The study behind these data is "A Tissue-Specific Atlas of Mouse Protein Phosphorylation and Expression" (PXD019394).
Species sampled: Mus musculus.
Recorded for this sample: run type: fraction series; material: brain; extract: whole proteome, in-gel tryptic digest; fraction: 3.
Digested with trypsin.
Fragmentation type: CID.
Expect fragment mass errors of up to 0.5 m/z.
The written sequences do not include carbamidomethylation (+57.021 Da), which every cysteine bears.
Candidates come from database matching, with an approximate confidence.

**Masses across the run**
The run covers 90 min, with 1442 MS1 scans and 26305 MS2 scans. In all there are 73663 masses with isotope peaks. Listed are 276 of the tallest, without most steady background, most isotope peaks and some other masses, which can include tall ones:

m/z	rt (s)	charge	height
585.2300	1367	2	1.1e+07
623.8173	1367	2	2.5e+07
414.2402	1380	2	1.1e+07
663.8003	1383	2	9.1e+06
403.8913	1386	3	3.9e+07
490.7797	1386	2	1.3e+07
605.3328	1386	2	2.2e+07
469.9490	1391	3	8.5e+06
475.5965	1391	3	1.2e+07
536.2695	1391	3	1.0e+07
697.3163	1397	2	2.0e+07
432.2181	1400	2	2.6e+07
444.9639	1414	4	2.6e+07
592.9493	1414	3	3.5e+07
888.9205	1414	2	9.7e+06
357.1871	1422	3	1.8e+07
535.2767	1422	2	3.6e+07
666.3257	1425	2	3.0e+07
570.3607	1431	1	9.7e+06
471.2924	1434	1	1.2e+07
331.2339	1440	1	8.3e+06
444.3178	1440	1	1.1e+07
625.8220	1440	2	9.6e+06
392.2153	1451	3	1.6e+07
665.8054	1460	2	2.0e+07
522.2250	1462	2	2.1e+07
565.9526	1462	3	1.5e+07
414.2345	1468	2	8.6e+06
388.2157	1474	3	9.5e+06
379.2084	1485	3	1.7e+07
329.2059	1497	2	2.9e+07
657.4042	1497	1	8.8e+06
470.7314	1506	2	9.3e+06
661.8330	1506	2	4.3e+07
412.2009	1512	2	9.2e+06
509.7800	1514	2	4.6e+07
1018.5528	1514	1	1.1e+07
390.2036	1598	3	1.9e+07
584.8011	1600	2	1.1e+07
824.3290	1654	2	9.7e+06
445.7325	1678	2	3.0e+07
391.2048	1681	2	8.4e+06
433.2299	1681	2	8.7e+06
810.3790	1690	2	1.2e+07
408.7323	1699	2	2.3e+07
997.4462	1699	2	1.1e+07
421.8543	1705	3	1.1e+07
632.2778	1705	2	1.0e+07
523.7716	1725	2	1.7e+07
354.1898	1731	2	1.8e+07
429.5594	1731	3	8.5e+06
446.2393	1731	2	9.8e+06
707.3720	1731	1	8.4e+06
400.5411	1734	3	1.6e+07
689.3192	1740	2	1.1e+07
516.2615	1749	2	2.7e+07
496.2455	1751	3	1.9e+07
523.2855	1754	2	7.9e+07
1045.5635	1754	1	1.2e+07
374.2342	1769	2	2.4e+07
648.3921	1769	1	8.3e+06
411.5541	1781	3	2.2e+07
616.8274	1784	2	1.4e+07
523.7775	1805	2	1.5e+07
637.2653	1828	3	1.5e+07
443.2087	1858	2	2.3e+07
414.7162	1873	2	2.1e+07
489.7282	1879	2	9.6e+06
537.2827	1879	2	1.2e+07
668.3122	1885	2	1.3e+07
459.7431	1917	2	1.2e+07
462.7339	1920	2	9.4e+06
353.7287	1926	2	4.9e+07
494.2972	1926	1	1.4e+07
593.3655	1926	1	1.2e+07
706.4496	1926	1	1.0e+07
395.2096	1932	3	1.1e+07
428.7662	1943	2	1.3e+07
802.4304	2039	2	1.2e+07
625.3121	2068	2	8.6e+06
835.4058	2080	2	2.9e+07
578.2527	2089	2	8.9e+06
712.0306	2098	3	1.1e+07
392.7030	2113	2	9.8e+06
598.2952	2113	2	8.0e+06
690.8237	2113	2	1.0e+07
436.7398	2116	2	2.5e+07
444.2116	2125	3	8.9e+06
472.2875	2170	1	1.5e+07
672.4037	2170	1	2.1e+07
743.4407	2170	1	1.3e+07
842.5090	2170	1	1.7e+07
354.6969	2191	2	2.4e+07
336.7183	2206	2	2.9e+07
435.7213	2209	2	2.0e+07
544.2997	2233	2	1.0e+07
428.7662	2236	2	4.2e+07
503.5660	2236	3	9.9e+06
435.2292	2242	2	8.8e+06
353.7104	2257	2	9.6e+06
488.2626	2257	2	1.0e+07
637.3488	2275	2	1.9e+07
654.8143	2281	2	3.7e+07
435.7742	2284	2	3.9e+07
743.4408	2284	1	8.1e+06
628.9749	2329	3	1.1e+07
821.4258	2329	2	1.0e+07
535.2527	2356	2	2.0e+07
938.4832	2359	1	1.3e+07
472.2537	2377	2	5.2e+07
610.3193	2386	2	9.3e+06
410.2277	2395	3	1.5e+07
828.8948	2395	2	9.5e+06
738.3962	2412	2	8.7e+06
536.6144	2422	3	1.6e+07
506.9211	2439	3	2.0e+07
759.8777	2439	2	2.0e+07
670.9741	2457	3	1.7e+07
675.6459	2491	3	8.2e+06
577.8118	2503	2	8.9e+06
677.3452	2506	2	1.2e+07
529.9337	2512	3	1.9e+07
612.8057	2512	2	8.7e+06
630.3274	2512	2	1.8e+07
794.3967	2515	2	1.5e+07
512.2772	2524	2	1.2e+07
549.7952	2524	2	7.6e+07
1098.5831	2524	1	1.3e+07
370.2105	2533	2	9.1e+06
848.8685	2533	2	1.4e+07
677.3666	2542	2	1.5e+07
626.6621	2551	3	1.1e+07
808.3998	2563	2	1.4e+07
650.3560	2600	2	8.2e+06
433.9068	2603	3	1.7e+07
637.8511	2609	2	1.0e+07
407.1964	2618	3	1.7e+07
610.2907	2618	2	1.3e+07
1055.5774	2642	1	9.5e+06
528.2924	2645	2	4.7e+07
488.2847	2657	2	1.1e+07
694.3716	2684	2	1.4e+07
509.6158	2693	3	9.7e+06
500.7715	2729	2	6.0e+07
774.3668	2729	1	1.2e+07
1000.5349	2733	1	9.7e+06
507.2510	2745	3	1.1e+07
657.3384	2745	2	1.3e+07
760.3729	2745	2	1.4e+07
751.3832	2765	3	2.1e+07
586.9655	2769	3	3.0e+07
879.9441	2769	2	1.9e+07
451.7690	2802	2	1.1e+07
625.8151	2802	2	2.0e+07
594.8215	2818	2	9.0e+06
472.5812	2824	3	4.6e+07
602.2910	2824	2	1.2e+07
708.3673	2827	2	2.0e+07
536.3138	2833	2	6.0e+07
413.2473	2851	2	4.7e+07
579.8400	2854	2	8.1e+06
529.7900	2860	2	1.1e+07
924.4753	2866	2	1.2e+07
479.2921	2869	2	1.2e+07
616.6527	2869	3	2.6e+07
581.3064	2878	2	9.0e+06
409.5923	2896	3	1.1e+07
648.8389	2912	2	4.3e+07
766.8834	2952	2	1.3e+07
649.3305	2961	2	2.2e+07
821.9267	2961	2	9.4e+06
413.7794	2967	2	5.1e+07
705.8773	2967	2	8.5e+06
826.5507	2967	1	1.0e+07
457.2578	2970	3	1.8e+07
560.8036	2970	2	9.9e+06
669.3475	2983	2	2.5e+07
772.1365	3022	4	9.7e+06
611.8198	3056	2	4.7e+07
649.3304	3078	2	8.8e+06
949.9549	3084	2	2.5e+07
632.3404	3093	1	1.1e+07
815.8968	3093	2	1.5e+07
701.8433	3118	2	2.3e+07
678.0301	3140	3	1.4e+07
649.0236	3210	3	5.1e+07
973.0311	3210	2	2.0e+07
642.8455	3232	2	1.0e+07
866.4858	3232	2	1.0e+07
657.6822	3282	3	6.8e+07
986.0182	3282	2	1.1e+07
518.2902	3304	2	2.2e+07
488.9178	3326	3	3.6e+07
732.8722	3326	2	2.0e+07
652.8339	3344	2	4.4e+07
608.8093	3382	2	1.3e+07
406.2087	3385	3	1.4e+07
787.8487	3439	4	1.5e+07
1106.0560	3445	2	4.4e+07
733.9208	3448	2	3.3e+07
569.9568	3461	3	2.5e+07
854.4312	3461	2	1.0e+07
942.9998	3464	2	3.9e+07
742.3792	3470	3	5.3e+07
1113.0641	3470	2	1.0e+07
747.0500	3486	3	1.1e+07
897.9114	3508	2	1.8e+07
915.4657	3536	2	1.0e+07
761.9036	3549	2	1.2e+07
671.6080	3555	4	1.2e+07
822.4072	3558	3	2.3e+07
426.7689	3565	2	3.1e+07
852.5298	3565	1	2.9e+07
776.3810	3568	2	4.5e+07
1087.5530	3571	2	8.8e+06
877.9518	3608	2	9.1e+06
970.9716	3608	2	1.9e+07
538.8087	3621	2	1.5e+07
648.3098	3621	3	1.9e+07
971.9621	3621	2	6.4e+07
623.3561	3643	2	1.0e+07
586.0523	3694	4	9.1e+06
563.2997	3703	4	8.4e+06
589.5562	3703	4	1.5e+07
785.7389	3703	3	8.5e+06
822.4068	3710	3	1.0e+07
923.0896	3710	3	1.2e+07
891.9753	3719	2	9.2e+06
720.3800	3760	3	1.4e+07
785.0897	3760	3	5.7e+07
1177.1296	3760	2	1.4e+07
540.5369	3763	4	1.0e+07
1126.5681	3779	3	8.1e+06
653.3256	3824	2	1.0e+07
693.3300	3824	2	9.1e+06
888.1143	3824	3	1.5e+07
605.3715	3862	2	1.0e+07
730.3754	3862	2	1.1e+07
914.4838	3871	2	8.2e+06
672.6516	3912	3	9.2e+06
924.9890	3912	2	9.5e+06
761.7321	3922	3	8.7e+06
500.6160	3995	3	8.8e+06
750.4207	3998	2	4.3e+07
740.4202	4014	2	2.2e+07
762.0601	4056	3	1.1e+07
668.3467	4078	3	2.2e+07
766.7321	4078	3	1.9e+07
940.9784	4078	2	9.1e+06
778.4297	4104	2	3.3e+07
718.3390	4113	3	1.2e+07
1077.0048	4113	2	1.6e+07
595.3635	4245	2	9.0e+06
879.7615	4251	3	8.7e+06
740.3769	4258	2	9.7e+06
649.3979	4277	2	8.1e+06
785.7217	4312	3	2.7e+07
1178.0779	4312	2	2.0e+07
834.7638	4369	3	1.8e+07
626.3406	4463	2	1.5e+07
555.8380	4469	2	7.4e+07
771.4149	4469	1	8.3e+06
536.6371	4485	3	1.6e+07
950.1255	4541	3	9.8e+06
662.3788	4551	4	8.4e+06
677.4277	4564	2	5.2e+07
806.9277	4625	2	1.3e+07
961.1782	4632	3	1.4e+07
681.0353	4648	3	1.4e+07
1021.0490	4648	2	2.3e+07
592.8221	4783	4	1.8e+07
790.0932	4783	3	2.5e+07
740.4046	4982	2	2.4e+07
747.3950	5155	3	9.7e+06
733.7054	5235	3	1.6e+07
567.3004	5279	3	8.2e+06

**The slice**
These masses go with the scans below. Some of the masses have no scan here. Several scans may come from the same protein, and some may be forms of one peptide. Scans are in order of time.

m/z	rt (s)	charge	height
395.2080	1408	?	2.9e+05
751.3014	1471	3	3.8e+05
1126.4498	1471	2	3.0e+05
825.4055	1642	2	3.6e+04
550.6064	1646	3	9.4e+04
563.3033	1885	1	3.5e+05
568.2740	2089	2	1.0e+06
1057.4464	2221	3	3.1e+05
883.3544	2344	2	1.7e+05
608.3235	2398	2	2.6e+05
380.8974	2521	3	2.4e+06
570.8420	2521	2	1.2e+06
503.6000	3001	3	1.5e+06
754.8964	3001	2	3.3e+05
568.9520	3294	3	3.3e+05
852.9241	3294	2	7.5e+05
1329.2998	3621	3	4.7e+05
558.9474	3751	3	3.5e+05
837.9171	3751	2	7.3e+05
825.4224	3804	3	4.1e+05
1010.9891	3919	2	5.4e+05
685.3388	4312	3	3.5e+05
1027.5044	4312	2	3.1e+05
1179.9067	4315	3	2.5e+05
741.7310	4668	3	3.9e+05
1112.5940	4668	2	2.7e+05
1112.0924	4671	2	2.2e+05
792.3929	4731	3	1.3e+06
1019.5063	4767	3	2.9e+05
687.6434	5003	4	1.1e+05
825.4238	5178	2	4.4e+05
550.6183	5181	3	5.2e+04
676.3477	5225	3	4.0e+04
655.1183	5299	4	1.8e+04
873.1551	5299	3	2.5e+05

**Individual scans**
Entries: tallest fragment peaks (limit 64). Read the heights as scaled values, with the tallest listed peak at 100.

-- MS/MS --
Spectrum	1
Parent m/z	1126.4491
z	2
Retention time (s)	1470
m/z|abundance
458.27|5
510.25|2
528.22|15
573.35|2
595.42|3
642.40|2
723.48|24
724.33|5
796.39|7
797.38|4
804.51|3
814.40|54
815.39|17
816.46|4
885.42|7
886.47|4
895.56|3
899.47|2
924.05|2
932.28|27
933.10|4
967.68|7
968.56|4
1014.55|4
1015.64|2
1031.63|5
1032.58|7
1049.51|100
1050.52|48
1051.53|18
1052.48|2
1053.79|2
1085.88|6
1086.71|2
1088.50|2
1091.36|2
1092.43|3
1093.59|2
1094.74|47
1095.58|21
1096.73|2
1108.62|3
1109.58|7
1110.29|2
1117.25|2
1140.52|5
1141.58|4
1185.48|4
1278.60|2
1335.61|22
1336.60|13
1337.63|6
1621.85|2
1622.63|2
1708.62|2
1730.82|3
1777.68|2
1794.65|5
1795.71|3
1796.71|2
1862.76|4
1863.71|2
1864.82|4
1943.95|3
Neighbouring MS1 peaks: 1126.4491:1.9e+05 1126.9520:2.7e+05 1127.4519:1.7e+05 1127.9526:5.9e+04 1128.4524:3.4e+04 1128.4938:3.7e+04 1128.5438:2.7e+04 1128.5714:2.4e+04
Annotation: y4 (458.27) | y5 +H (595.42) | y7 +GA (723.48) | y9 +GD (895.56) | y11 +PG (1049.51) | y14 +GGD (1278.60) | y15 +G (1335.61) | y22 (1862.76) | y22^2 (932.28) | b13 (1088.50) | b21 (1794.65) | b10-18 (899.47) | b14-18 (1185.48) | b21-17 (1777.68) | y7 13C (724.33) | y11 13C (1050.52) | y15 13C (1336.60) | b21 13C (1795.71)
Proposed sequence: (ac)-M(ox)EAPGSGGGDGGGDPGGDGAHPDAR
Posterior probability: 99%
Source protein: Phosphatidylinositol 3,4,5-trisphosphate-dependent Rac exchanger 1 protein (Prex1, Q69ZK0)

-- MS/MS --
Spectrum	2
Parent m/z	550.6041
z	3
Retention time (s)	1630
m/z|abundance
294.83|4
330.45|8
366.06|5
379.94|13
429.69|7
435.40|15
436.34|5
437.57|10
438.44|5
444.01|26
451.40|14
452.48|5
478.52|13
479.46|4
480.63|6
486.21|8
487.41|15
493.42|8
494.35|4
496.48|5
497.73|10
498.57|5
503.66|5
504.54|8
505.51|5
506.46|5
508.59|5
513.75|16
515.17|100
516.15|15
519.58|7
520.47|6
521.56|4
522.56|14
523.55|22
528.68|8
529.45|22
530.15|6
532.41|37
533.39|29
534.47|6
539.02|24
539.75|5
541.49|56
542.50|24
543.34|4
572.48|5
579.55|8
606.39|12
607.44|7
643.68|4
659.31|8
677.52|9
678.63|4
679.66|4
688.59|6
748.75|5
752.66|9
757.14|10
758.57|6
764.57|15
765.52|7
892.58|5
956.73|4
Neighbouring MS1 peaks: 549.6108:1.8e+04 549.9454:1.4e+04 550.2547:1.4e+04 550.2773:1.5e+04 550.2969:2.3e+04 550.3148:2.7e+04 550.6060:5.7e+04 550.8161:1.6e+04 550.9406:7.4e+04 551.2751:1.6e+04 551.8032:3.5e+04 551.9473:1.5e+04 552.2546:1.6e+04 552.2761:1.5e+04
Annotation: y4 (493.42) | y5 +L (606.39) | y6 +A (677.52) | y7 +S (764.57) | y8 +Q (892.58) | y14^2 (757.14) | b6 (659.31) | b6^2 (330.45) | b7 +V (758.57) | b7^2 (379.94) | b8^2 +Q (444.01) | b11^2 +SAL (579.55) | b12^2 +Q (643.68) | b14^2 +AM(ox) (752.66) | b9-18^2 (478.52) | b4 or b9^2 (487.41) | y6 13C (678.63) | y7 13C (765.52)
Proposed sequence: HPDHTAVQSALQAM(ox)K
Posterior probability: 99%
Source protein: Phosphatidylinositol 3,4,5-trisphosphate-dependent Rac exchanger 1 protein (Prex1, Q69ZK0)

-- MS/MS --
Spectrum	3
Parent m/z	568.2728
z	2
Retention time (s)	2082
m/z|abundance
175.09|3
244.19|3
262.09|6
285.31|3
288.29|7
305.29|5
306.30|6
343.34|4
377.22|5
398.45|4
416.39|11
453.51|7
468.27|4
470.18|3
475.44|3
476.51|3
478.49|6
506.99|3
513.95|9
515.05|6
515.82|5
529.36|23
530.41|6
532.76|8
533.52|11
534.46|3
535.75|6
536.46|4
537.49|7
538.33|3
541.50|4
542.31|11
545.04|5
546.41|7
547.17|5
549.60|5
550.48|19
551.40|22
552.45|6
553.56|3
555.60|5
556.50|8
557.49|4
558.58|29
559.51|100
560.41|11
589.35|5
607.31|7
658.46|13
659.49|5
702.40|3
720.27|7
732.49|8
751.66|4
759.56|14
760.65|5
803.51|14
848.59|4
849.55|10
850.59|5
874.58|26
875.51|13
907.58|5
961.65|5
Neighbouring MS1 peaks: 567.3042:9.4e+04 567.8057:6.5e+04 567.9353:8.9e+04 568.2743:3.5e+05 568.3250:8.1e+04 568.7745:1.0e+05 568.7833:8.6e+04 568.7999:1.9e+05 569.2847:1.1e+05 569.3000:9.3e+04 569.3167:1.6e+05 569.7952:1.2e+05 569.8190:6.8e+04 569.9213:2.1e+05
Annotation: y2 +LR (288.29) | y3 +Q (416.39) | y4 +L (529.36) | y5 +E (658.46) | y6 +T (759.56) | y7 +D (874.58) | b2 +CT (262.09) | b3 +D (377.22) | b5 +TE (607.31) | b8 +LQL (961.65) | b2-18 (244.19) | b5-18 (589.35) | b6-18 (702.40) | parent-18^2 (559.51) | y4 13C (530.41) | y5 13C (659.49) | y6 13C (760.65) | y7 13C (875.51)
Proposed sequence: CTDTELQLR
Posterior probability: 99%
Source protein: Phosphatidylinositol 3,4,5-trisphosphate-dependent Rac exchanger 1 protein (Prex1, Q69ZK0)

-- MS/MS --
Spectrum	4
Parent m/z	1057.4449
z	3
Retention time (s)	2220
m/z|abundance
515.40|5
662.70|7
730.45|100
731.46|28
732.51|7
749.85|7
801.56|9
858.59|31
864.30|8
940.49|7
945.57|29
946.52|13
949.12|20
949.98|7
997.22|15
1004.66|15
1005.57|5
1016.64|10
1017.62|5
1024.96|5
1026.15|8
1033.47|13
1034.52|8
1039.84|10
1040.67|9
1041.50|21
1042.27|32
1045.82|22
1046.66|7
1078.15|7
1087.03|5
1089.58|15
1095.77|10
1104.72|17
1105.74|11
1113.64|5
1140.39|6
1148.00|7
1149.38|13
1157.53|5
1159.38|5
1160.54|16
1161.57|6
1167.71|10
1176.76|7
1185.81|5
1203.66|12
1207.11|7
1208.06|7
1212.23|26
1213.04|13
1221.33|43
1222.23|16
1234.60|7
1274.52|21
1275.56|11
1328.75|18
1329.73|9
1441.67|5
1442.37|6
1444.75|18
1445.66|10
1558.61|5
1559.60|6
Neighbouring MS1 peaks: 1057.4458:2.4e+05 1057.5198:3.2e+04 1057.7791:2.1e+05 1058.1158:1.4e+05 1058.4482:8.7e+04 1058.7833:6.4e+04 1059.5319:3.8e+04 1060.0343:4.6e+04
Annotation: y6 (730.45) | y7 +A (801.56) | y8 +G (858.59) | y9 +S (945.57) | y10 +A (1016.64) | y12 +GS (1160.54) | y19^2 (949.12) | y21^2 +GQ (1041.50) | y23^2 +SQ (1149.38) | y26^2 +DED (1328.75) | b5 (515.40) | b10 (1089.58) | b12 +GQ (1274.52) | b14 +GL (1444.75) | b15 +N (1558.61) | b21^2 (1078.15) | b22^2 +A (1113.64) | b24^2 +SG (1185.81) | b25^2 +A (1221.33) | b19-18^2 (997.22) | b22-18^2 (1104.72) | b24-18^2 (1176.76) | b25-18^2 (1212.23) | y9 13C (946.52) | y10 13C (1017.62) | y12 13C (1161.57) | b12 13C (1275.56) | b14 13C (1445.66)
Proposed sequence: CSPAVDEDSQGQGLNDSSYGSASGAPSQQDR
Posterior probability: 90%
Source protein: Phosphatidylinositol 3,4,5-trisphosphate-dependent Rac exchanger 1 protein (Prex1, Q69ZK0)

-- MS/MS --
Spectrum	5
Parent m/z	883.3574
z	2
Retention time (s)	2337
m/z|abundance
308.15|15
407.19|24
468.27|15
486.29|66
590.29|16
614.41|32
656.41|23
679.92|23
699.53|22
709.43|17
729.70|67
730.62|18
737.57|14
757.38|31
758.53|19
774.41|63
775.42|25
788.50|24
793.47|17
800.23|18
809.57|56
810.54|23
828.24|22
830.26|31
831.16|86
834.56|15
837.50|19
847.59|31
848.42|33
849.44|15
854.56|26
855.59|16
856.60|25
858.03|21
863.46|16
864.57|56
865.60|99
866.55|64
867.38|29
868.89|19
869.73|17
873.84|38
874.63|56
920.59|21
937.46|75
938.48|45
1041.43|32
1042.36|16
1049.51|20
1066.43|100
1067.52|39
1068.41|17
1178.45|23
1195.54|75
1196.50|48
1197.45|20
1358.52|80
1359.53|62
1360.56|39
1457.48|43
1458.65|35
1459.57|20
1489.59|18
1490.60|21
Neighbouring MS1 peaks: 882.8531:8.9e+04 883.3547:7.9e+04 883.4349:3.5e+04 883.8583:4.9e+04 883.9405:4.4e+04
Annotation: y5 (614.41) | y6 +C (774.41) | y7 +Y (937.46) | y8 +E (1066.43) | y9 +E (1195.54) | y10 +Y (1358.52) | y10^2 (679.92) | y11 +V (1457.48) | y11^2 (729.70) | y12^2 +C (809.57) | b2 +FC (308.15) | b3 +V (407.19) | b5 +YE (699.53) | b6 +E (828.24) | b11 (1489.59) | y8-17 (1049.51) | y9-17 (1178.45) | parent-18^2 (873.84) | y6 13C (775.42) | y7 13C (938.48) | y8 13C (1067.52) | y9 13C (1196.50) | y10 13C (1359.53) | y11 13C (1458.65) | b11 13C (1490.60)
Proposed sequence: FCVYEEYCSNHEK at M+1
Posterior probability: 99%
Source protein: Phosphatidylinositol 3,4,5-trisphosphate-dependent Rac exchanger 1 protein (Prex1, Q69ZK0)

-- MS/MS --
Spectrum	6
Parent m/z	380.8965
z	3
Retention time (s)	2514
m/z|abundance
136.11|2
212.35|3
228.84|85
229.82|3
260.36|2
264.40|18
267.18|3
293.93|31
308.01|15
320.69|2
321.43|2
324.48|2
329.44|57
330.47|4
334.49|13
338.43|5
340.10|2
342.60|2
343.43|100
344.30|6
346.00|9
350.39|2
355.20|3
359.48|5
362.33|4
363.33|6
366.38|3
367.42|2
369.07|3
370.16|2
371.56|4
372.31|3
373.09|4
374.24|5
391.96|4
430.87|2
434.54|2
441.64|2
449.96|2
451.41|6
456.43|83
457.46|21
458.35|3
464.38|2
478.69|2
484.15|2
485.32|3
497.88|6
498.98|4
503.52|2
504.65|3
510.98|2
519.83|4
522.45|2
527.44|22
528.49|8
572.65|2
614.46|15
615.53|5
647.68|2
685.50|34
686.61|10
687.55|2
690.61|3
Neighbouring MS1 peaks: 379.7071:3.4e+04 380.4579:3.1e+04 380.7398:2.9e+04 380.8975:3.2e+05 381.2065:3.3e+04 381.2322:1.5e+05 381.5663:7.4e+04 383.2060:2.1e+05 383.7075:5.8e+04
Annotation: y2 +IK (260.36) | y3 +V (359.48) | y4 +P (456.43) | y4^2 (228.84) | y5 +A (527.44) | y5^2 (264.40) | y6 +Y (690.61) | y6^2 (346.00) | b3 +LHS (338.43) | b4 +L (451.41) | b5 +Y (614.46) | b5^2 (308.01) | b6 +A (685.50) | b6^2 (343.43) | b7^2 +P (391.96) | b9^2 +VI (497.88) | b6-18^2 (334.49) | immonium Y (136.11) | y4 13C (457.46) | y5 13C (528.49) | b5 13C (615.53) | b6 13C (686.61)
Proposed sequence: LHSLYAPVIK
Posterior probability: 99%
Source protein: Phosphatidylinositol 3,4,5-trisphosphate-dependent Rac exchanger 1 protein (Prex1, Q69ZK0)

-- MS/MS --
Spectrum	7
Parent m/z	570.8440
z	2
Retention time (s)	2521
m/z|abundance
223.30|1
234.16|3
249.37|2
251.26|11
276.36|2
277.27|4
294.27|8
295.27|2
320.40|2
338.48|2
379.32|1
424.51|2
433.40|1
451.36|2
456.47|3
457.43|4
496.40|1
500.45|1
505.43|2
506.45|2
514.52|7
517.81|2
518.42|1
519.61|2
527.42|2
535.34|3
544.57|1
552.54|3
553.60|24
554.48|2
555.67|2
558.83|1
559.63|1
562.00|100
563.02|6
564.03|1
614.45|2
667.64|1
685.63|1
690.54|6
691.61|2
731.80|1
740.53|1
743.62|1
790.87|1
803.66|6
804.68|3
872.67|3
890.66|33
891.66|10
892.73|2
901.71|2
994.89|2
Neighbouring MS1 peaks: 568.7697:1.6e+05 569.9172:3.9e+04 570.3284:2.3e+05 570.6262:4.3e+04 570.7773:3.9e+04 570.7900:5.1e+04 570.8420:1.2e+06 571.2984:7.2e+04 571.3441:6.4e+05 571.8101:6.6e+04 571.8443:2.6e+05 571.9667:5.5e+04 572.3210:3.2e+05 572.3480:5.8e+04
The same neutral mass as scan 6, at another charge and at about the same time. Recurring here: scan 6's b4, y4, y5 and y6.
Annotation: y4 (456.47) | y5 +A (527.42) | y6 +Y (690.54) | y7 +L (803.66) | y8 +S (890.66) | y9^2 +H (514.52) | b2 +LH (251.26) | b4 +SL (451.36) | y8-18 (872.67) | b3-18 (320.40) | parent-18^2 (562.00) | y6 13C (691.61) | y7 13C (804.68) | y8 13C (891.66)
Proposed sequence: LHSLYAPVIK
Posterior probability: 99%
Source protein: Phosphatidylinositol 3,4,5-trisphosphate-dependent Rac exchanger 1 protein (Prex1, Q69ZK0)

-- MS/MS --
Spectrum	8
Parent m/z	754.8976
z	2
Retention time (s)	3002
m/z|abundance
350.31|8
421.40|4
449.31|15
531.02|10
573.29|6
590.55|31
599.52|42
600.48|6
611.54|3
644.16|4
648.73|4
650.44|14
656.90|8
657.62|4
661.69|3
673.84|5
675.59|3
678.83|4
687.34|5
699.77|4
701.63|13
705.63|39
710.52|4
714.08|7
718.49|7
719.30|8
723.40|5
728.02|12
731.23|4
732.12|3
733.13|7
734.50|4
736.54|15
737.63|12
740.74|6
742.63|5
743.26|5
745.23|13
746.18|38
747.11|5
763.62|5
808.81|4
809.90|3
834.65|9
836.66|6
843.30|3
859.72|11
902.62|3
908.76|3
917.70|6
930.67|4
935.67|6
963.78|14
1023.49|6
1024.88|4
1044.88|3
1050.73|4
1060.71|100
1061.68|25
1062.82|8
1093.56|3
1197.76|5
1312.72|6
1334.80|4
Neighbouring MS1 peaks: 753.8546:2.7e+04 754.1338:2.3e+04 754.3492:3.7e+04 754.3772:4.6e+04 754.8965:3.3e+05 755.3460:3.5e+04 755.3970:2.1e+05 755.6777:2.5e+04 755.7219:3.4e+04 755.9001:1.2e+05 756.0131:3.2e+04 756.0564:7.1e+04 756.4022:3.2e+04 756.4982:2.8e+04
Annotation: y5 (650.44) | y6 +L (763.62) | y7 +A (834.65) | y8 +E (963.78) | y9 +P (1060.71) | y9^2 (531.02) | y10 +H (1197.76) | y10^2 (599.52) | y11 +D (1312.72) | y11^2 (656.90) | y12^2 +P (705.63) | b4 (449.31) | b6 +PE (675.59) | b8 +AL (859.72) | b10 +SF (1093.56) | b12 +QI (1334.80) | y10-18^2 (590.55) | a4 (421.40) | a7 (718.49) | parent-18^2 (746.18) | y9 13C (1061.68)
Proposed sequence: VPDHPEALSFQIR
Posterior probability: 99%
Source protein: Phosphatidylinositol 3,4,5-trisphosphate-dependent Rac exchanger 1 protein (Prex1, Q69ZK0)

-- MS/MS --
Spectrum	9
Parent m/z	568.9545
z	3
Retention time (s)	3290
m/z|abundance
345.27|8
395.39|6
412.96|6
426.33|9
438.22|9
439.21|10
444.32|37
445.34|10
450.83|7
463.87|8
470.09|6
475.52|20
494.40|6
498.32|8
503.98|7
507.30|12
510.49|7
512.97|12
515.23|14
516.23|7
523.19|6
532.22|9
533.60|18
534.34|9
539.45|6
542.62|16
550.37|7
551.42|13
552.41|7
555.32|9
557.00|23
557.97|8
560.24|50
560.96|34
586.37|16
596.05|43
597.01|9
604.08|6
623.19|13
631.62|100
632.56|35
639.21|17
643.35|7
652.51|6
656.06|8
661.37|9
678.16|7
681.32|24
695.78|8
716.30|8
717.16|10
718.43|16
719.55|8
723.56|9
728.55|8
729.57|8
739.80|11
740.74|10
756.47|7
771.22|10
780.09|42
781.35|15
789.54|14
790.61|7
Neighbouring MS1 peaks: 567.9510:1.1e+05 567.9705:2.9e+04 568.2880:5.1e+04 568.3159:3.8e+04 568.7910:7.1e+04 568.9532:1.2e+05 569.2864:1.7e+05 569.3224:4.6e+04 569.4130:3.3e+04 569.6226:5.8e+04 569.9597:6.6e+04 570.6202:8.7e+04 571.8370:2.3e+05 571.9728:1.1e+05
Annotation: y5 (661.37) | y6 +G (718.43) | y7 +A (789.54) | y8^2 +C (475.52) | y10^2 +GL (560.24) | y11^2 +A (596.05) | y12^2 +A (631.62) | b4 (345.27) | b5 +V (444.32) | b6 +A (515.23) | b7 +A (586.37) | b8 +G (643.35) | b9 +L (756.47) | b11^2 +CA (494.40) | b15^2 (723.56) | b16^2 +L (780.09) | b5-18 (426.33) | b5 13C (445.34) | y6 13C (719.55) | y7 13C (790.61)
Proposed sequence: GSEAVAAGLCAGQCILK
Posterior probability: 99%
Source protein: Phosphatidylinositol 3,4,5-trisphosphate-dependent Rac exchanger 1 protein (Prex1, Q69ZK0)

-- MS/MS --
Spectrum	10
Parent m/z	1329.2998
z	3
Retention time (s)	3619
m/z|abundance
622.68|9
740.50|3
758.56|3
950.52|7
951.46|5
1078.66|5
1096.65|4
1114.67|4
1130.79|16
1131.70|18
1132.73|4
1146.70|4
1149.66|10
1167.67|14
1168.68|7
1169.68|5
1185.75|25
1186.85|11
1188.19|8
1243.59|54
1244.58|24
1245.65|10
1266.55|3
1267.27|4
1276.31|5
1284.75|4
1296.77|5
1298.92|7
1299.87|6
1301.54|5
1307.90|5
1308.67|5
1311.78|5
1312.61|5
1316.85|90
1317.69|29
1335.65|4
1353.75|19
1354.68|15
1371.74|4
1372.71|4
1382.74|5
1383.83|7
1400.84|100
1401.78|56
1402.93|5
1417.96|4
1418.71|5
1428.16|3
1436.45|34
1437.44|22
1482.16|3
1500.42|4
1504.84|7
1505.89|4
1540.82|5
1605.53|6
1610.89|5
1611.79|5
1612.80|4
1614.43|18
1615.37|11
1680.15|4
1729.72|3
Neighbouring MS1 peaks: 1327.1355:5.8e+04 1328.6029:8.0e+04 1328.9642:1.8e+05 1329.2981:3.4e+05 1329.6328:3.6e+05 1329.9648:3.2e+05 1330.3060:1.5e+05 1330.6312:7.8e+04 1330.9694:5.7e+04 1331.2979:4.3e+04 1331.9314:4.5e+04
Annotation: y8 (950.52) | y10 +PV (1146.70) | y11 +P (1243.59) | y11^2 (622.68) | y14 +SSS (1504.84) | y21^2 (1130.79) | y22^2 +D (1188.19) | y24^2 +PC (1316.85) | y26^2 +PA (1400.84) | y27^2 +A (1436.45) | y31^2 (1614.43) | b7 (758.56) | b11 (1114.67) | b12 +A (1185.75) | b14 +PA (1353.75) | b16 +PC (1610.89) | b25^2 (1284.75) | b27^2 +SS (1371.74) | b7-18 (740.50) | b11-18 (1096.65) | b12-18 (1167.67) | y8 13C (951.46) | b12-18 13C (1168.68) | b12 13C (1186.85) | y11 13C (1244.58) | b14 13C (1354.68) | y14 13C (1505.89) | b16 13C (1611.79)
Proposed sequence: LLSTITEPTSAAPAPCDPSLVEETSSSPPVSEESEVDR at M+1
Posterior probability: 90%
Source protein: Phosphatidylinositol 3,4,5-trisphosphate-dependent Rac exchanger 1 protein (Prex1, Q69ZK0)

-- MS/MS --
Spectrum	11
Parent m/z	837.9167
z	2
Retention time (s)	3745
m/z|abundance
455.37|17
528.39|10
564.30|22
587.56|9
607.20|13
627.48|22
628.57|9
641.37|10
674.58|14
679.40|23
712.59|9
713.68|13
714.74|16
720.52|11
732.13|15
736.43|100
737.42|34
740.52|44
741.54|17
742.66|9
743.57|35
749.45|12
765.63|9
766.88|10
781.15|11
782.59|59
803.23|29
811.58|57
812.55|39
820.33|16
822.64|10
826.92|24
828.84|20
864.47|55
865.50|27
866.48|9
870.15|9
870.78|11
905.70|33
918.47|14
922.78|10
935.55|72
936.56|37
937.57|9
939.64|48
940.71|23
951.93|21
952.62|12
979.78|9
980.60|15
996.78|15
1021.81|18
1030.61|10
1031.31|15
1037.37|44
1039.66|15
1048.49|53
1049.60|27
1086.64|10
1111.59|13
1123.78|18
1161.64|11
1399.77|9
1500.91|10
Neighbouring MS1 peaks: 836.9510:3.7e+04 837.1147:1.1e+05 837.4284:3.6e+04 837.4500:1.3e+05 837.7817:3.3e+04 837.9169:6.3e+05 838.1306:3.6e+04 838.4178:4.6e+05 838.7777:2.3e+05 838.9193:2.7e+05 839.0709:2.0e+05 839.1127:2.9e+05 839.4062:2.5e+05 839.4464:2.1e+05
Annotation: y4 (564.30) | y5 +D (679.40) | y6 +G (736.43) | y7 +Q (864.47) | y8 +A (935.55) | y9 +L (1048.49) | y10 +L (1161.64) | y11^2 +W (674.58) | y12^2 +D (732.13) | b5 (627.48) | b6 +L (740.52) | b7 +A (811.58) | b8 +Q (939.64) | b9 +G (996.78) | b10 +D (1111.59) | b12 +CQ (1399.77) | b13 +T (1500.91) | y8-17 (918.47) | y9-18 (1030.61) | a6 (712.59) | b5 13C (628.57) | y6 13C (737.42) | b6 13C (741.54) | y7 13C (865.50) | y8 13C (936.56) | b8 13C (940.71) | y9 13C (1049.60)
Proposed sequence: LVDWLLAQGDCQTR
Posterior probability: 99%
Source protein: Phosphatidylinositol 3,4,5-trisphosphate-dependent Rac exchanger 1 protein (Prex1, Q69ZK0)

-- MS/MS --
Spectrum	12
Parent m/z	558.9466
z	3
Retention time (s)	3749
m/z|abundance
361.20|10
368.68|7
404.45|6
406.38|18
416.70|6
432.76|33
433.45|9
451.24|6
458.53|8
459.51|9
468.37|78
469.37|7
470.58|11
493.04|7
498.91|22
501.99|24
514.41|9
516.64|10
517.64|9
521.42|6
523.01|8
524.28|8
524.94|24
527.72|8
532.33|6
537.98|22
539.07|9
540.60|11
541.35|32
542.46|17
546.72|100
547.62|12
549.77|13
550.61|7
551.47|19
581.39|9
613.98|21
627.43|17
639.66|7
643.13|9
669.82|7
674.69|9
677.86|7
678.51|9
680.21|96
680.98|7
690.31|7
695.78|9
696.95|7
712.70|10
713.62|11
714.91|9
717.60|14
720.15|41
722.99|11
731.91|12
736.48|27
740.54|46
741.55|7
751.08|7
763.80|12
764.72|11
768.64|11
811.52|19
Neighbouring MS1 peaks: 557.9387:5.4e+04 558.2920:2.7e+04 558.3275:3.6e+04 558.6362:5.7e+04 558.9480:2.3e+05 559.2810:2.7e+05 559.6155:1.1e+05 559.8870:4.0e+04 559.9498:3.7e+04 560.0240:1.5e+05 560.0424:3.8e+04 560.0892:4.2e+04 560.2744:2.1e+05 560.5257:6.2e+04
Same neutral mass as scan 11, at another charge and at about the same time. Shared peaks include that scan's b5, b6, b7, y6, y11^2 and y12^2.
Annotation: y3 +QTR (404.45) | y6 +GDC (736.48) | y6^2 (368.68) | y7^2 +Q (432.76) | y8^2 +A (468.37) | y9^2 +L (524.94) | y10^2 +L (581.39) | y11^2 +W (674.69) | y12^2 +D (731.91) | b4 (514.41) | b5 +L (627.43) | b6 +L (740.54) | b7 +A (811.52) | b7^2 (406.38) | b8^2 +Q (470.58) | b9^2 +G (498.91) | b13^2 (751.08) | b6 13C (741.55)
Proposed sequence: LVDWLLAQGDCQTR
Posterior probability: 99%
Source protein: Phosphatidylinositol 3,4,5-trisphosphate-dependent Rac exchanger 1 protein (Prex1, Q69ZK0)

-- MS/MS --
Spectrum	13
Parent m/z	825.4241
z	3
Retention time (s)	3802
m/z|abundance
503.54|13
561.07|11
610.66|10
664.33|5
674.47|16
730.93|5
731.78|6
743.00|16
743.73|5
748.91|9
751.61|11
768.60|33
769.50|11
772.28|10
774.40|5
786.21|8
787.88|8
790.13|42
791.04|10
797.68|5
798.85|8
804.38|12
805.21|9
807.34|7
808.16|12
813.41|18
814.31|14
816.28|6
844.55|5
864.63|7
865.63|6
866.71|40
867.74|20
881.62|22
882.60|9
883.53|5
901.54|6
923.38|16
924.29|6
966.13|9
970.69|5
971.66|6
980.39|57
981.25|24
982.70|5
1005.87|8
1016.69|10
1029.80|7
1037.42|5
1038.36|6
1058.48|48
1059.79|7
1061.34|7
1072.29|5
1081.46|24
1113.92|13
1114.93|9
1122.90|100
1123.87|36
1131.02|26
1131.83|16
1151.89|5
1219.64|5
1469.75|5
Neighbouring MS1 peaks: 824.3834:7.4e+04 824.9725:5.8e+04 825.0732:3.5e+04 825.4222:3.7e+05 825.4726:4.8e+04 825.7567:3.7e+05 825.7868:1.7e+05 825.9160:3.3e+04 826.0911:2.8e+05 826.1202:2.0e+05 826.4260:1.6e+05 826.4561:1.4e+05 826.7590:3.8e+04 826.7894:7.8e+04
Annotation: y9^2 (503.54) | y10^2 +N(deam) (561.07) | y16^2 (866.71) | y17^2 +L (923.38) | y18^2 +N (980.39) | y19^2 +V (1029.80) | y20^2 +G (1058.48) | y21^2 +E (1122.90) | y21^3 (748.91) | b14 (1469.75)
Proposed sequence: TEEGVNLGQALLEN(deam)GIIHHVSDK
Posterior probability: 55%
Lower-ranked matches: another sequence or form (confidence 45%)
Source protein: Phosphatidylinositol 3,4,5-trisphosphate-dependent Rac exchanger 1 protein (Prex1, Q69ZK0), if the peptide is right

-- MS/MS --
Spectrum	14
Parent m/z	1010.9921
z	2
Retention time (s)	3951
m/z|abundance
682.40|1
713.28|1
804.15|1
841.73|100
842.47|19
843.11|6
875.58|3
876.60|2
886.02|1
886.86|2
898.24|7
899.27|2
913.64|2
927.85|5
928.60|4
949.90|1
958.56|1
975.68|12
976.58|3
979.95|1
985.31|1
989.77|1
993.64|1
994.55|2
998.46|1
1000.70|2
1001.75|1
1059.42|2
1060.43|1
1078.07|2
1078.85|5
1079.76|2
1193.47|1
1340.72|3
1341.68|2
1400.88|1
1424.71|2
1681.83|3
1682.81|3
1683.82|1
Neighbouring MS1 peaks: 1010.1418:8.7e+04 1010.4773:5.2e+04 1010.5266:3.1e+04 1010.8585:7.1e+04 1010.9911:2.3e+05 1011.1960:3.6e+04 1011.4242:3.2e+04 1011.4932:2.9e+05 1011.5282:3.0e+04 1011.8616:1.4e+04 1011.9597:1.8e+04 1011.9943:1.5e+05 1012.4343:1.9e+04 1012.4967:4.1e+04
Annotation: y14 (1681.83) | y14^2 (841.73) | y15^2 +I (898.24) | y14 13C (1682.81)
Proposed sequence: LLIPPQEDDYGFDLEEK
Posterior probability: 60%
Lower-ranked matches: another sequence or form (confidence 40%)
Source protein: Phosphatidylinositol 3,4,5-trisphosphate-dependent Rac exchanger 1 protein (Prex1, Q69ZK0), if the peptide is right

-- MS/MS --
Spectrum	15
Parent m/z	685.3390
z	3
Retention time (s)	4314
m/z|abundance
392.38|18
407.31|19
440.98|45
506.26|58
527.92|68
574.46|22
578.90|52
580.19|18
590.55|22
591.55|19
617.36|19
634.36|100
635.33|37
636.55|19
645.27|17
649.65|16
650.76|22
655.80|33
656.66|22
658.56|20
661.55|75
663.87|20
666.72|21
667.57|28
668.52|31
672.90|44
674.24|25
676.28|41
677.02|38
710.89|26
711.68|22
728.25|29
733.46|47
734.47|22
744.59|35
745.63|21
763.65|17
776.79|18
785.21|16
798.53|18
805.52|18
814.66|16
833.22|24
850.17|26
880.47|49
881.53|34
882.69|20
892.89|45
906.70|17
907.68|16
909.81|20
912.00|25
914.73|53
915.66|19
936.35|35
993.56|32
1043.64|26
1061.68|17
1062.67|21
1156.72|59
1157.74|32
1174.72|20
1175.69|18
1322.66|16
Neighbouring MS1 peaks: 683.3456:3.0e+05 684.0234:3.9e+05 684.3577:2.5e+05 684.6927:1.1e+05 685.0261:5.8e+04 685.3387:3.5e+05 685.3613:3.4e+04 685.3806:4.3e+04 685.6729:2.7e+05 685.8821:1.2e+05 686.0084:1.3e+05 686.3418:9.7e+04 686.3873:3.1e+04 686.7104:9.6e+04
Annotation: y3 +CGR (392.38) | y4 +N (506.26) | y5 +Q (634.36) | y6 +V (733.46) | y7 +F (880.47) | y7^2 (440.98) | y8 +I (993.56) | y11^2 +DDS (655.80) | y14^2 +FAV (814.66) | y15^2 +A (850.17) | y16^2 +E (914.73) | b5 (574.46) | b7 +AV (744.59) | b10 +DDS (1061.68) | b11 +I (1174.72) | b12^2 +F (661.55) | b13^2 +V (710.89) | b16^2 +QNC (912.00) | b11-18^2 (578.90) | y5 13C (635.33) | y6 13C (734.47) | b7 13C (745.63) | y7 13C (881.53) | b11 13C (1175.69)
Proposed sequence: ILEAFAVDDSIFVQNCGR
Posterior probability: 99%
Source protein: Phosphatidylinositol 3,4,5-trisphosphate-dependent Rac exchanger 1 protein (Prex1, Q69ZK0)

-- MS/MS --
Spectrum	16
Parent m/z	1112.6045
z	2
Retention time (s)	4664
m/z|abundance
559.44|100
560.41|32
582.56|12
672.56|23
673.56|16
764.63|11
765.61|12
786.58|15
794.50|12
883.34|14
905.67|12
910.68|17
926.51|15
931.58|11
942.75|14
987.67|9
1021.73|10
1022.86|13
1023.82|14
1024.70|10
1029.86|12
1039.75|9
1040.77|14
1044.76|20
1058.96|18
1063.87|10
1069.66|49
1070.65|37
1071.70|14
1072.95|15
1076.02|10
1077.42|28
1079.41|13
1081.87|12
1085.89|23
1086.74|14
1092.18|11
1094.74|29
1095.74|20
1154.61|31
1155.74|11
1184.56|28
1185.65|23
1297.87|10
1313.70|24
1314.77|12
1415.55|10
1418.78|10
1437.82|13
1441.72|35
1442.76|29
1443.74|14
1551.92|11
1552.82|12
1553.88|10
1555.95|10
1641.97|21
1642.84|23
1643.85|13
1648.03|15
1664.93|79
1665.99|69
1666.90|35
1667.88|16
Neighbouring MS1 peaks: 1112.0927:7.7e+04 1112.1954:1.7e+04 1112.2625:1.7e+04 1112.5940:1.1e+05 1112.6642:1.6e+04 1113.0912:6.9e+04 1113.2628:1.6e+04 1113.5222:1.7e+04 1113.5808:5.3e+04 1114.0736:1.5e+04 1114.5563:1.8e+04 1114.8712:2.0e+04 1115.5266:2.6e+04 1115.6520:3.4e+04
Annotation: y5 (559.44) | y6 +L (672.56) | y7 +N (786.58) | y9 +PW (1069.66) | y10 +D (1184.56) | y11 +E (1313.70) | y12 +Q (1441.72) | y14 +SI (1641.97) | b5 (582.56) | b8 +SIQ (910.68) | b9 +E (1039.75) | b10 +D (1154.61) | b12 +PW (1437.82) | b13 +N (1551.92) | b14 +L (1664.93) | b7-18 (764.63) | b7-17 (765.61) | b9-18 (1021.73) | y5 13C (560.41) | y9 13C (1070.65) | b10 13C (1155.74) | y10 13C (1185.65) | y11 13C (1314.77) | y12 13C (1442.76) | b13 13C (1552.82) | y14 13C (1642.84) | b14 13C (1665.99)
Proposed sequence: NLIQISIQEDPWNLPSSIR at M+1
Posterior probability: 80%
Lower-ranked matches: NLIQISIQEDPWN(deam)LPSSIR (confidence 5%)
The 1 Da shift has two readings: isotope or deamidation.
Source protein: Phosphatidylinositol 3,4,5-trisphosphate-dependent Rac exchanger 1 protein (Prex1, Q69ZK0)

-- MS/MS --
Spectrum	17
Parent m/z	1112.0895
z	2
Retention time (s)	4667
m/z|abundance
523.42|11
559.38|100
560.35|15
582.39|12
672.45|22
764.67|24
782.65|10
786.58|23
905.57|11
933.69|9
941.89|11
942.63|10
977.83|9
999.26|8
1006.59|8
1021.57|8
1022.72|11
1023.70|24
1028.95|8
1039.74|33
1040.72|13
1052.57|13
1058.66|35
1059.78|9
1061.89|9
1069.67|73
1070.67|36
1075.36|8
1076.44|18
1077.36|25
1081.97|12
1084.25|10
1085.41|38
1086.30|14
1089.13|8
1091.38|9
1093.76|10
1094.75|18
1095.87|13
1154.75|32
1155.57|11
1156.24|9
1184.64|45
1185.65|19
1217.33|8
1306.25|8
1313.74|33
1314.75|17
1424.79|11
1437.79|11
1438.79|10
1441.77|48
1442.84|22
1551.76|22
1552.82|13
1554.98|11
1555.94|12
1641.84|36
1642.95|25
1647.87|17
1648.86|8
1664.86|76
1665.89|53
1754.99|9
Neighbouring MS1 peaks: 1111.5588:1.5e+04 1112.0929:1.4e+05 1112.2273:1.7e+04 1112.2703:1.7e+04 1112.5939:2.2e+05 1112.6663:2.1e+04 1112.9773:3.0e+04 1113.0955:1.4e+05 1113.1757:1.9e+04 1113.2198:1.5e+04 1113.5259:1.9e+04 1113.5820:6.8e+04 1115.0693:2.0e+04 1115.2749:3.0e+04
Annotation: y5 (559.38) | y6 +L (672.45) | y7 +N (786.58) | y9 +PW (1069.67) | y10 +D (1184.64) | y11 +E (1313.74) | y12 +Q (1441.77) | y13 +I (1554.98) | y14 +S (1641.84) | y15 +I (1754.99) | b5 (582.39) | b7 +SI (782.65) | b9 +QE (1039.74) | b10 +D (1154.75) | b12 +PW (1437.79) | b13 +N (1551.76) | b14 +L (1664.86) | y9-17 (1052.57) | b7-18 (764.67) | b9-18 (1021.57) | b14-17 (1647.87) | y5 13C (560.35) | b9 13C (1040.72) | y9 13C (1070.67) | b10 13C (1155.57) | y10 13C (1185.65) | y11 13C (1314.75) | b12 13C (1438.79) | y12 13C (1442.84) | b13 13C (1552.82) | y13 13C (1555.94) | y14 13C (1642.95) | b14-17 13C (1648.86) | b14 13C (1665.89)
Proposed sequence: NLIQISIQEDPWNLPSSIR
Posterior probability: 99%
Source protein: Phosphatidylinositol 3,4,5-trisphosphate-dependent Rac exchanger 1 protein (Prex1, Q69ZK0)

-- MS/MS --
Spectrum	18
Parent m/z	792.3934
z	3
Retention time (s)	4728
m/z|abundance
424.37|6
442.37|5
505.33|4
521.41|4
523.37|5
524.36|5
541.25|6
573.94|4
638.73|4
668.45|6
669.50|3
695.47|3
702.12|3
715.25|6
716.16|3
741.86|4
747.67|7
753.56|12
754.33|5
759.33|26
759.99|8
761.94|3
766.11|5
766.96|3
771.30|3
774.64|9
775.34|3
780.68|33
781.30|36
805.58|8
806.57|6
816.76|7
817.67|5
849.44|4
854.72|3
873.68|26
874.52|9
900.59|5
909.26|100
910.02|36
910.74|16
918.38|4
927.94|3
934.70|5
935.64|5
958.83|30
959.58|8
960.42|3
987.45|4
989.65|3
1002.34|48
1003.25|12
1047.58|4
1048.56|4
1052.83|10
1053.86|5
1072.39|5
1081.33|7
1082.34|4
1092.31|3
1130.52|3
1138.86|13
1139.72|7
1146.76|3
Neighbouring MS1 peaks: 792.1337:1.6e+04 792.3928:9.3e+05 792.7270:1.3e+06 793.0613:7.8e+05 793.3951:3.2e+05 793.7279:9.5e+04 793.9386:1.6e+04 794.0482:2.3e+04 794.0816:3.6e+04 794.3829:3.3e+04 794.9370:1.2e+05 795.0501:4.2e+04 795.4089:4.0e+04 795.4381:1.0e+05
Annotation: y4 (521.41) | y8 (1047.58) | y9 +V (1146.76) | y15^2 (873.68) | y16^2 +A (909.26) | y17^2 +V (958.83) | y18^2 +S (1002.34) | y19^2 +T (1052.83) | y21^2 +N(deam)G (1138.86) | b11 (987.45) | y21-18^3 (753.56) | y13^2 or y21^3 (759.33)
Proposed sequence: VN(deam)GTSVANDGALEVLEHFQAFR
Posterior probability: 25%
Lower-ranked matches: VNGTSVAN(deam)DGALEVLEHFQAFR (confidence 10%); another sequence or form (confidence 65%)
The peaks do not settle the modification site.
Source protein: Phosphatidylinositol 3,4,5-trisphosphate-dependent Rac exchanger 1 protein (Prex1, Q69ZK0), if the peptide is right

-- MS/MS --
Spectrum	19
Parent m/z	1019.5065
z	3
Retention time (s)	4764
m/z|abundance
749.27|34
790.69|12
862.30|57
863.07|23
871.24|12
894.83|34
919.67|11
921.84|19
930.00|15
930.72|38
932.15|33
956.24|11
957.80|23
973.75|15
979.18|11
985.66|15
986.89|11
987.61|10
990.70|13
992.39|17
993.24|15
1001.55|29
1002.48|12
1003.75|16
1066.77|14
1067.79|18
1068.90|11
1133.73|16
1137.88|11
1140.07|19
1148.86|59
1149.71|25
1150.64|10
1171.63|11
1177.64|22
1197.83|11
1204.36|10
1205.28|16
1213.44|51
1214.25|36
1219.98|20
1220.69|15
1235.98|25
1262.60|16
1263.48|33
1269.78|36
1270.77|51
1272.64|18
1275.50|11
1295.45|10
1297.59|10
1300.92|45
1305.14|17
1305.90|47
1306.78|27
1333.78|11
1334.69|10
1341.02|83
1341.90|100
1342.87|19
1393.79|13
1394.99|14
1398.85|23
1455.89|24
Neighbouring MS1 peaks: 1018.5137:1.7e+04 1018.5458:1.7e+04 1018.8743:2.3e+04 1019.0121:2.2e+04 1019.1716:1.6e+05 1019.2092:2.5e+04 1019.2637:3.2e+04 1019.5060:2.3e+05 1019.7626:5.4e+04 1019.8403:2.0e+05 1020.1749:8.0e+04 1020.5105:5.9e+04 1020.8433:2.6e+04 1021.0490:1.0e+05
Annotation: y8 (919.67) | y13^2 (749.27) | y15^2 +PE (862.30) | y16^2 +H (930.72) | y19^2 +YCL (1148.86) | y20^2 +E (1213.44) | y21^2 +L (1269.78) | y22^2 +A (1305.14) | y23^2 +A (1341.02) | y24^3 +L (932.15) | b11 (1333.78) | b19^2 (1133.73) | b22^2 +LGN (1275.50) | b24^2 +VF (1398.85) | b11 13C (1334.69)
Proposed sequence: DFLAALEYCLHPEPQSQHELGNVFLK at M+1
Posterior probability: 65%
Lower-ranked matches: DFLAALEYCLHPEPQSQHELGN(deam)VFLK (confidence 20%); DFLAALEYCLHPEPQSQ(deam)HELGNVFLK (confidence 10%)
The 1 Da shift has two readings: isotope or deamidation.
Source protein: Phosphatidylinositol 3,4,5-trisphosphate-dependent Rac exchanger 1 protein (Prex1, Q69ZK0)

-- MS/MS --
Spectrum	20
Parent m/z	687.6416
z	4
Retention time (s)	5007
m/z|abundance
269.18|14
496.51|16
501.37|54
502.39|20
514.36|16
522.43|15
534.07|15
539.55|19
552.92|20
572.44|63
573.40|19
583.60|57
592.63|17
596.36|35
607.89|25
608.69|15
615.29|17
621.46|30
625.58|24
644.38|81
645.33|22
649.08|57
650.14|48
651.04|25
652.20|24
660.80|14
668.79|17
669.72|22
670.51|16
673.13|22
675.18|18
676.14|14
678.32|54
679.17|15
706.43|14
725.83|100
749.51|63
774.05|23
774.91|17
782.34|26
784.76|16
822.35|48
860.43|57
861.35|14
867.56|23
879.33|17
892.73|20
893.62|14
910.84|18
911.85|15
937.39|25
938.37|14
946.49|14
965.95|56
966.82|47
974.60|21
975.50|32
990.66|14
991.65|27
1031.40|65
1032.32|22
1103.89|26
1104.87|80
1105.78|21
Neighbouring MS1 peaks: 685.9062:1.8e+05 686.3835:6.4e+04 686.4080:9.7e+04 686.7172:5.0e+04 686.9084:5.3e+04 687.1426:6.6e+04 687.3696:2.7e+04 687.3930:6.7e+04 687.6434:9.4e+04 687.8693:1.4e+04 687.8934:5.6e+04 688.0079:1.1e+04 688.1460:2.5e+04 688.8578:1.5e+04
Annotation: y5 (501.37) | y6 +A (572.44) | y12^2 (669.72) | y16^2 (860.43) | y17^3 +T (607.89) | y18^2 +A (946.49) | b9^2 (514.36) | b12^2 +GVL (649.08) | b16^3 (621.46) | b17^2 +S (975.50) | b20^3 +LLA (749.51) | y13^2 or b19^3 (725.83) | y20^2 or b18^2 (1031.40) | y5 13C (502.39) | y6 13C (573.40)
Proposed sequence: KWLEQVAATGVLLHWQ(deam)SLLAPASVK at M+1
Posterior probability: 50%
Lower-ranked matches: KWLEQVAATGVLLHWQSLLAPASVK at M+2 (confidence 40%)
The 1 Da shift has two readings: isotope or deamidation.
Source protein: Phosphatidylinositol 3,4,5-trisphosphate-dependent Rac exchanger 1 protein (Prex1, Q69ZK0)

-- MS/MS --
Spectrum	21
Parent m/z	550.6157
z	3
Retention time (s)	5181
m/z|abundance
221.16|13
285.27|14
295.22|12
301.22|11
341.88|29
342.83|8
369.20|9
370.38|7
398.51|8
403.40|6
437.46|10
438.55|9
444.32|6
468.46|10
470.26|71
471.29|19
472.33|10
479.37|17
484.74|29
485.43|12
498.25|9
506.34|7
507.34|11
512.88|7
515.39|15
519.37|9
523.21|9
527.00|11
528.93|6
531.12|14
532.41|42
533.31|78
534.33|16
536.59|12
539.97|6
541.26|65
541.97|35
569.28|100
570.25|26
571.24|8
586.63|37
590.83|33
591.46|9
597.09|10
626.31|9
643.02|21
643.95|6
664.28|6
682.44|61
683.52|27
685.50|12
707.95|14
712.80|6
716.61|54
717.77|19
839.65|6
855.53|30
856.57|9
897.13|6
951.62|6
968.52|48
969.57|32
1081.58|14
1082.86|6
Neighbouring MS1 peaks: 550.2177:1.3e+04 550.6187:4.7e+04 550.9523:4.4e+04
Annotation: y3 +YCK (470.26) | y4 +V (569.28) | y4^2 (285.27) | y5 +L (682.44) | y5^2 (341.88) | y6^2 +L (398.51) | y8^2 +DN (512.88) | y9^2 +F (586.63) | y10^2 +L (643.02) | y11^2 +F (716.61) | b4 (479.37) | b5 +F (626.31) | b7 +DN (855.53) | b8 +L (968.52) | b8^2 (484.74) | b9 +L (1081.58) | b9^2 (541.26) | b10^2 +V (590.83) | b9-18^2 (532.41) | y3 13C (471.29) | y4 13C (570.25) | y5 13C (683.52) | b7 13C (856.57) | b8 13C (969.57)
Proposed sequence: AFFLFDNLLVYCK
Posterior probability: 99%
Source protein: Phosphatidylinositol 3,4,5-trisphosphate-dependent Rac exchanger 1 protein (Prex1, Q69ZK0)

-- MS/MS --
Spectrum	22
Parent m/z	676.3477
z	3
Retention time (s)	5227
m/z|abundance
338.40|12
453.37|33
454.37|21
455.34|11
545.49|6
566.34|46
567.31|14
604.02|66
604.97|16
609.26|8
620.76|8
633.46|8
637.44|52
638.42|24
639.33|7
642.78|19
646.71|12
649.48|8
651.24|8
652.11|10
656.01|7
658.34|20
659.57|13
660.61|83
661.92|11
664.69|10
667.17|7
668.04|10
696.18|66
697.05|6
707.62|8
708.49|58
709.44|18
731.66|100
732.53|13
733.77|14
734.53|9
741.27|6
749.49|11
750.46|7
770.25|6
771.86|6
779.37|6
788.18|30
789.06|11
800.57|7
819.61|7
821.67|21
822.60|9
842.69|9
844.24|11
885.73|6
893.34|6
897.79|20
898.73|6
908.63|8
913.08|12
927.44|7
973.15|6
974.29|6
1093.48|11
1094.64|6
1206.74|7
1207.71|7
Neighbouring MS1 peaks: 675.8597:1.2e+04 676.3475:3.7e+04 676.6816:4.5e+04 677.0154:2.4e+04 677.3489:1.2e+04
Annotation: y2 +YR (338.40) | y3 +D (453.37) | y4 +L (566.34) | y5 +A (637.44) | y6 +A (708.49) | y7 +L (821.67) | y14^2 (844.24) | b7 (749.49) | b10 +SEQ (1093.48) | b11 +L (1206.74) | b11^2 (604.02) | b12^2 +L (660.61) | b13^2 +A (696.18) | b14^2 +A (731.66) | b15^2 +L (788.18) | y4 13C (567.31) | y5 13C (638.42) | y6 13C (709.44) | b7 13C (750.46) | y7 13C (822.60) | b10 13C (1094.64)
Proposed sequence: VAAVCTFSEQLLAALDYR
Posterior probability: 99%
Source protein: Phosphatidylinositol 3,4,5-trisphosphate-dependent Rac exchanger 1 protein (Prex1, Q69ZK0)

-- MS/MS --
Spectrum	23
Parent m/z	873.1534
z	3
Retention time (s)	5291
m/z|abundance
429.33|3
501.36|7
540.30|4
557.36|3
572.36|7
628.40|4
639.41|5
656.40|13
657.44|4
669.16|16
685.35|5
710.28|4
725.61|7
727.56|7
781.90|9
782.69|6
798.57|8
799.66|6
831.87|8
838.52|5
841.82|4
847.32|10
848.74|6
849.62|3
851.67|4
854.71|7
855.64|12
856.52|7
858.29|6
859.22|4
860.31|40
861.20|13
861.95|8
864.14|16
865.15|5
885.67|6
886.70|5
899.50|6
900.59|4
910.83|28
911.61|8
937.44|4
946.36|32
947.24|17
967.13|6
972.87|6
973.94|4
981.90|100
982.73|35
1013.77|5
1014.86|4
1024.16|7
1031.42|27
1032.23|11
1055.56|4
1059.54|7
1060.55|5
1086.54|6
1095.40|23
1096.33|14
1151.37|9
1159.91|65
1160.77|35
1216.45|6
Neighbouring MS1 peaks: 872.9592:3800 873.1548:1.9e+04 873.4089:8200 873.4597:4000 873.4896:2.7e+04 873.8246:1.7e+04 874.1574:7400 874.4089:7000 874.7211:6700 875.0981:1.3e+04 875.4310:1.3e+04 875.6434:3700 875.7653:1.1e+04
Annotation: y5 (501.36) | y6 +A (572.36) | y7 +L (685.35) | y8 +L (798.57) | y9 +S (885.67) | y10 +Q (1013.77) | y12^2 +HW (669.16) | y13^2 +L (725.61) | y14^2 +L (781.90) | y16^2 +GV (860.31) | y18^2 +AT (946.36) | y19^2 +A (981.90) | y20^2 +V (1031.42) | y21^2 +Q (1095.40) | y22^2 +E (1159.91) | y23^2 +L (1216.45) | b3 +WLE (429.33) | b4 +Q (557.36) | b5 +V (656.40) | b6 +A (727.56) | b8 +AT (899.50) | b10 +GV (1055.56) | b17^2 (967.13) | b4-17 (540.30) | y17^2 or b16^2 (910.83) | b5 13C (657.44) | b8 13C (900.59)
Proposed sequence: WLEQVAATGVLLHWQSLLAPASVK
Posterior probability: 99%
Source protein: Phosphatidylinositol 3,4,5-trisphosphate-dependent Rac exchanger 1 protein (Prex1, Q69ZK0)

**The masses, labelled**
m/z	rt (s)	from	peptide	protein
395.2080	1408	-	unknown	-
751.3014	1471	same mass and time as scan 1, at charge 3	(ac)-M(ox)EAPGSGGGDGGGDPGGDGAHPDAR	Prex1
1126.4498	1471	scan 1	(ac)-M(ox)EAPGSGGGDGGGDPGGDGAHPDAR	Prex1
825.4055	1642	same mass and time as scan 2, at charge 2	HPDHTAVQSALQAM(ox)K	Prex1
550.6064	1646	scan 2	HPDHTAVQSALQAM(ox)K	Prex1
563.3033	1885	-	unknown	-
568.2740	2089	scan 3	CTDTELQLR	Prex1
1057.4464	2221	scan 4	CSPAVDEDSQGQGLNDSSYGSASGAPSQQDR	Prex1
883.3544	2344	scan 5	FCVYEEYCSNHEK at M+1	Prex1
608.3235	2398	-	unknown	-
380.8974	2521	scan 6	LHSLYAPVIK	Prex1
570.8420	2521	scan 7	LHSLYAPVIK	Prex1
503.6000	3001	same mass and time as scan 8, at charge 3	VPDHPEALSFQIR	Prex1
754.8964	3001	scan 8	VPDHPEALSFQIR	Prex1
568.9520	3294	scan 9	GSEAVAAGLCAGQCILK	Prex1
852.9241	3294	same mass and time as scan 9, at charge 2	GSEAVAAGLCAGQCILK	Prex1
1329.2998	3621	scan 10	LLSTITEPTSAAPAPCDPSLVEETSSSPPVSEESEVDR at M+1	Prex1
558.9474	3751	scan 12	LVDWLLAQGDCQTR	Prex1
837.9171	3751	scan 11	LVDWLLAQGDCQTR	Prex1
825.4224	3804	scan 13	TEEGVNLGQALLEN(deam)GIIHHVSDK (uncertain)	Prex1, if the peptide is right
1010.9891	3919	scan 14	LLIPPQEDDYGFDLEEK (uncertain)	Prex1, if the peptide is right
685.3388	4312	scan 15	ILEAFAVDDSIFVQNCGR	Prex1
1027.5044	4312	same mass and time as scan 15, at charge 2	ILEAFAVDDSIFVQNCGR	Prex1
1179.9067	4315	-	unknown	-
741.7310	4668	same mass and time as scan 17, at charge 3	NLIQISIQEDPWNLPSSIR	Prex1
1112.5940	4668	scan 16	NLIQISIQEDPWNLPSSIR at M+1 (uncertain)	Prex1
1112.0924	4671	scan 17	NLIQISIQEDPWNLPSSIR	Prex1
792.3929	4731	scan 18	VN(deam)GTSVANDGALEVLEHFQAFR (only a guess)	Prex1, if the peptide is right
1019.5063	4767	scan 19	DFLAALEYCLHPEPQSQHELGNVFLK at M+1 (uncertain)	Prex1
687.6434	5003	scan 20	KWLEQVAATGVLLHWQ(deam)SLLAPASVK at M+1 (uncertain)	Prex1
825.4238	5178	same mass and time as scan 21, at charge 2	AFFLFDNLLVYCK	Prex1
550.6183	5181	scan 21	AFFLFDNLLVYCK	Prex1
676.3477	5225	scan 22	VAAVCTFSEQLLAALDYR	Prex1
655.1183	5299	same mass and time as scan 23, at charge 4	WLEQVAATGVLLHWQSLLAPASVK	Prex1
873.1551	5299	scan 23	WLEQVAATGVLLHWQSLLAPASVK	Prex1

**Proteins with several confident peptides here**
- Scans 1, 2, 3, 4, 5, 6, 7, 8, 9, 10, 11, 12, 15, 16, 17, 19, 20, 21, 22 and 23: 17 peptides of Phosphatidylinositol 3,4,5-trisphosphate-dependent Rac exchanger 1 protein (Prex1, Q69ZK0). These scans cover residues 1-25, 107-132, 137-149, 212-226, 285-297, 516-525, 543-556, 707-719, 732-748, 876-893, 1021-1051, 1092-1129, 1263-1281, 1305-1313, 1323-1340 and 1357-1381 of its 1650 residues. Scans 13, 14 and 18 may belong here too.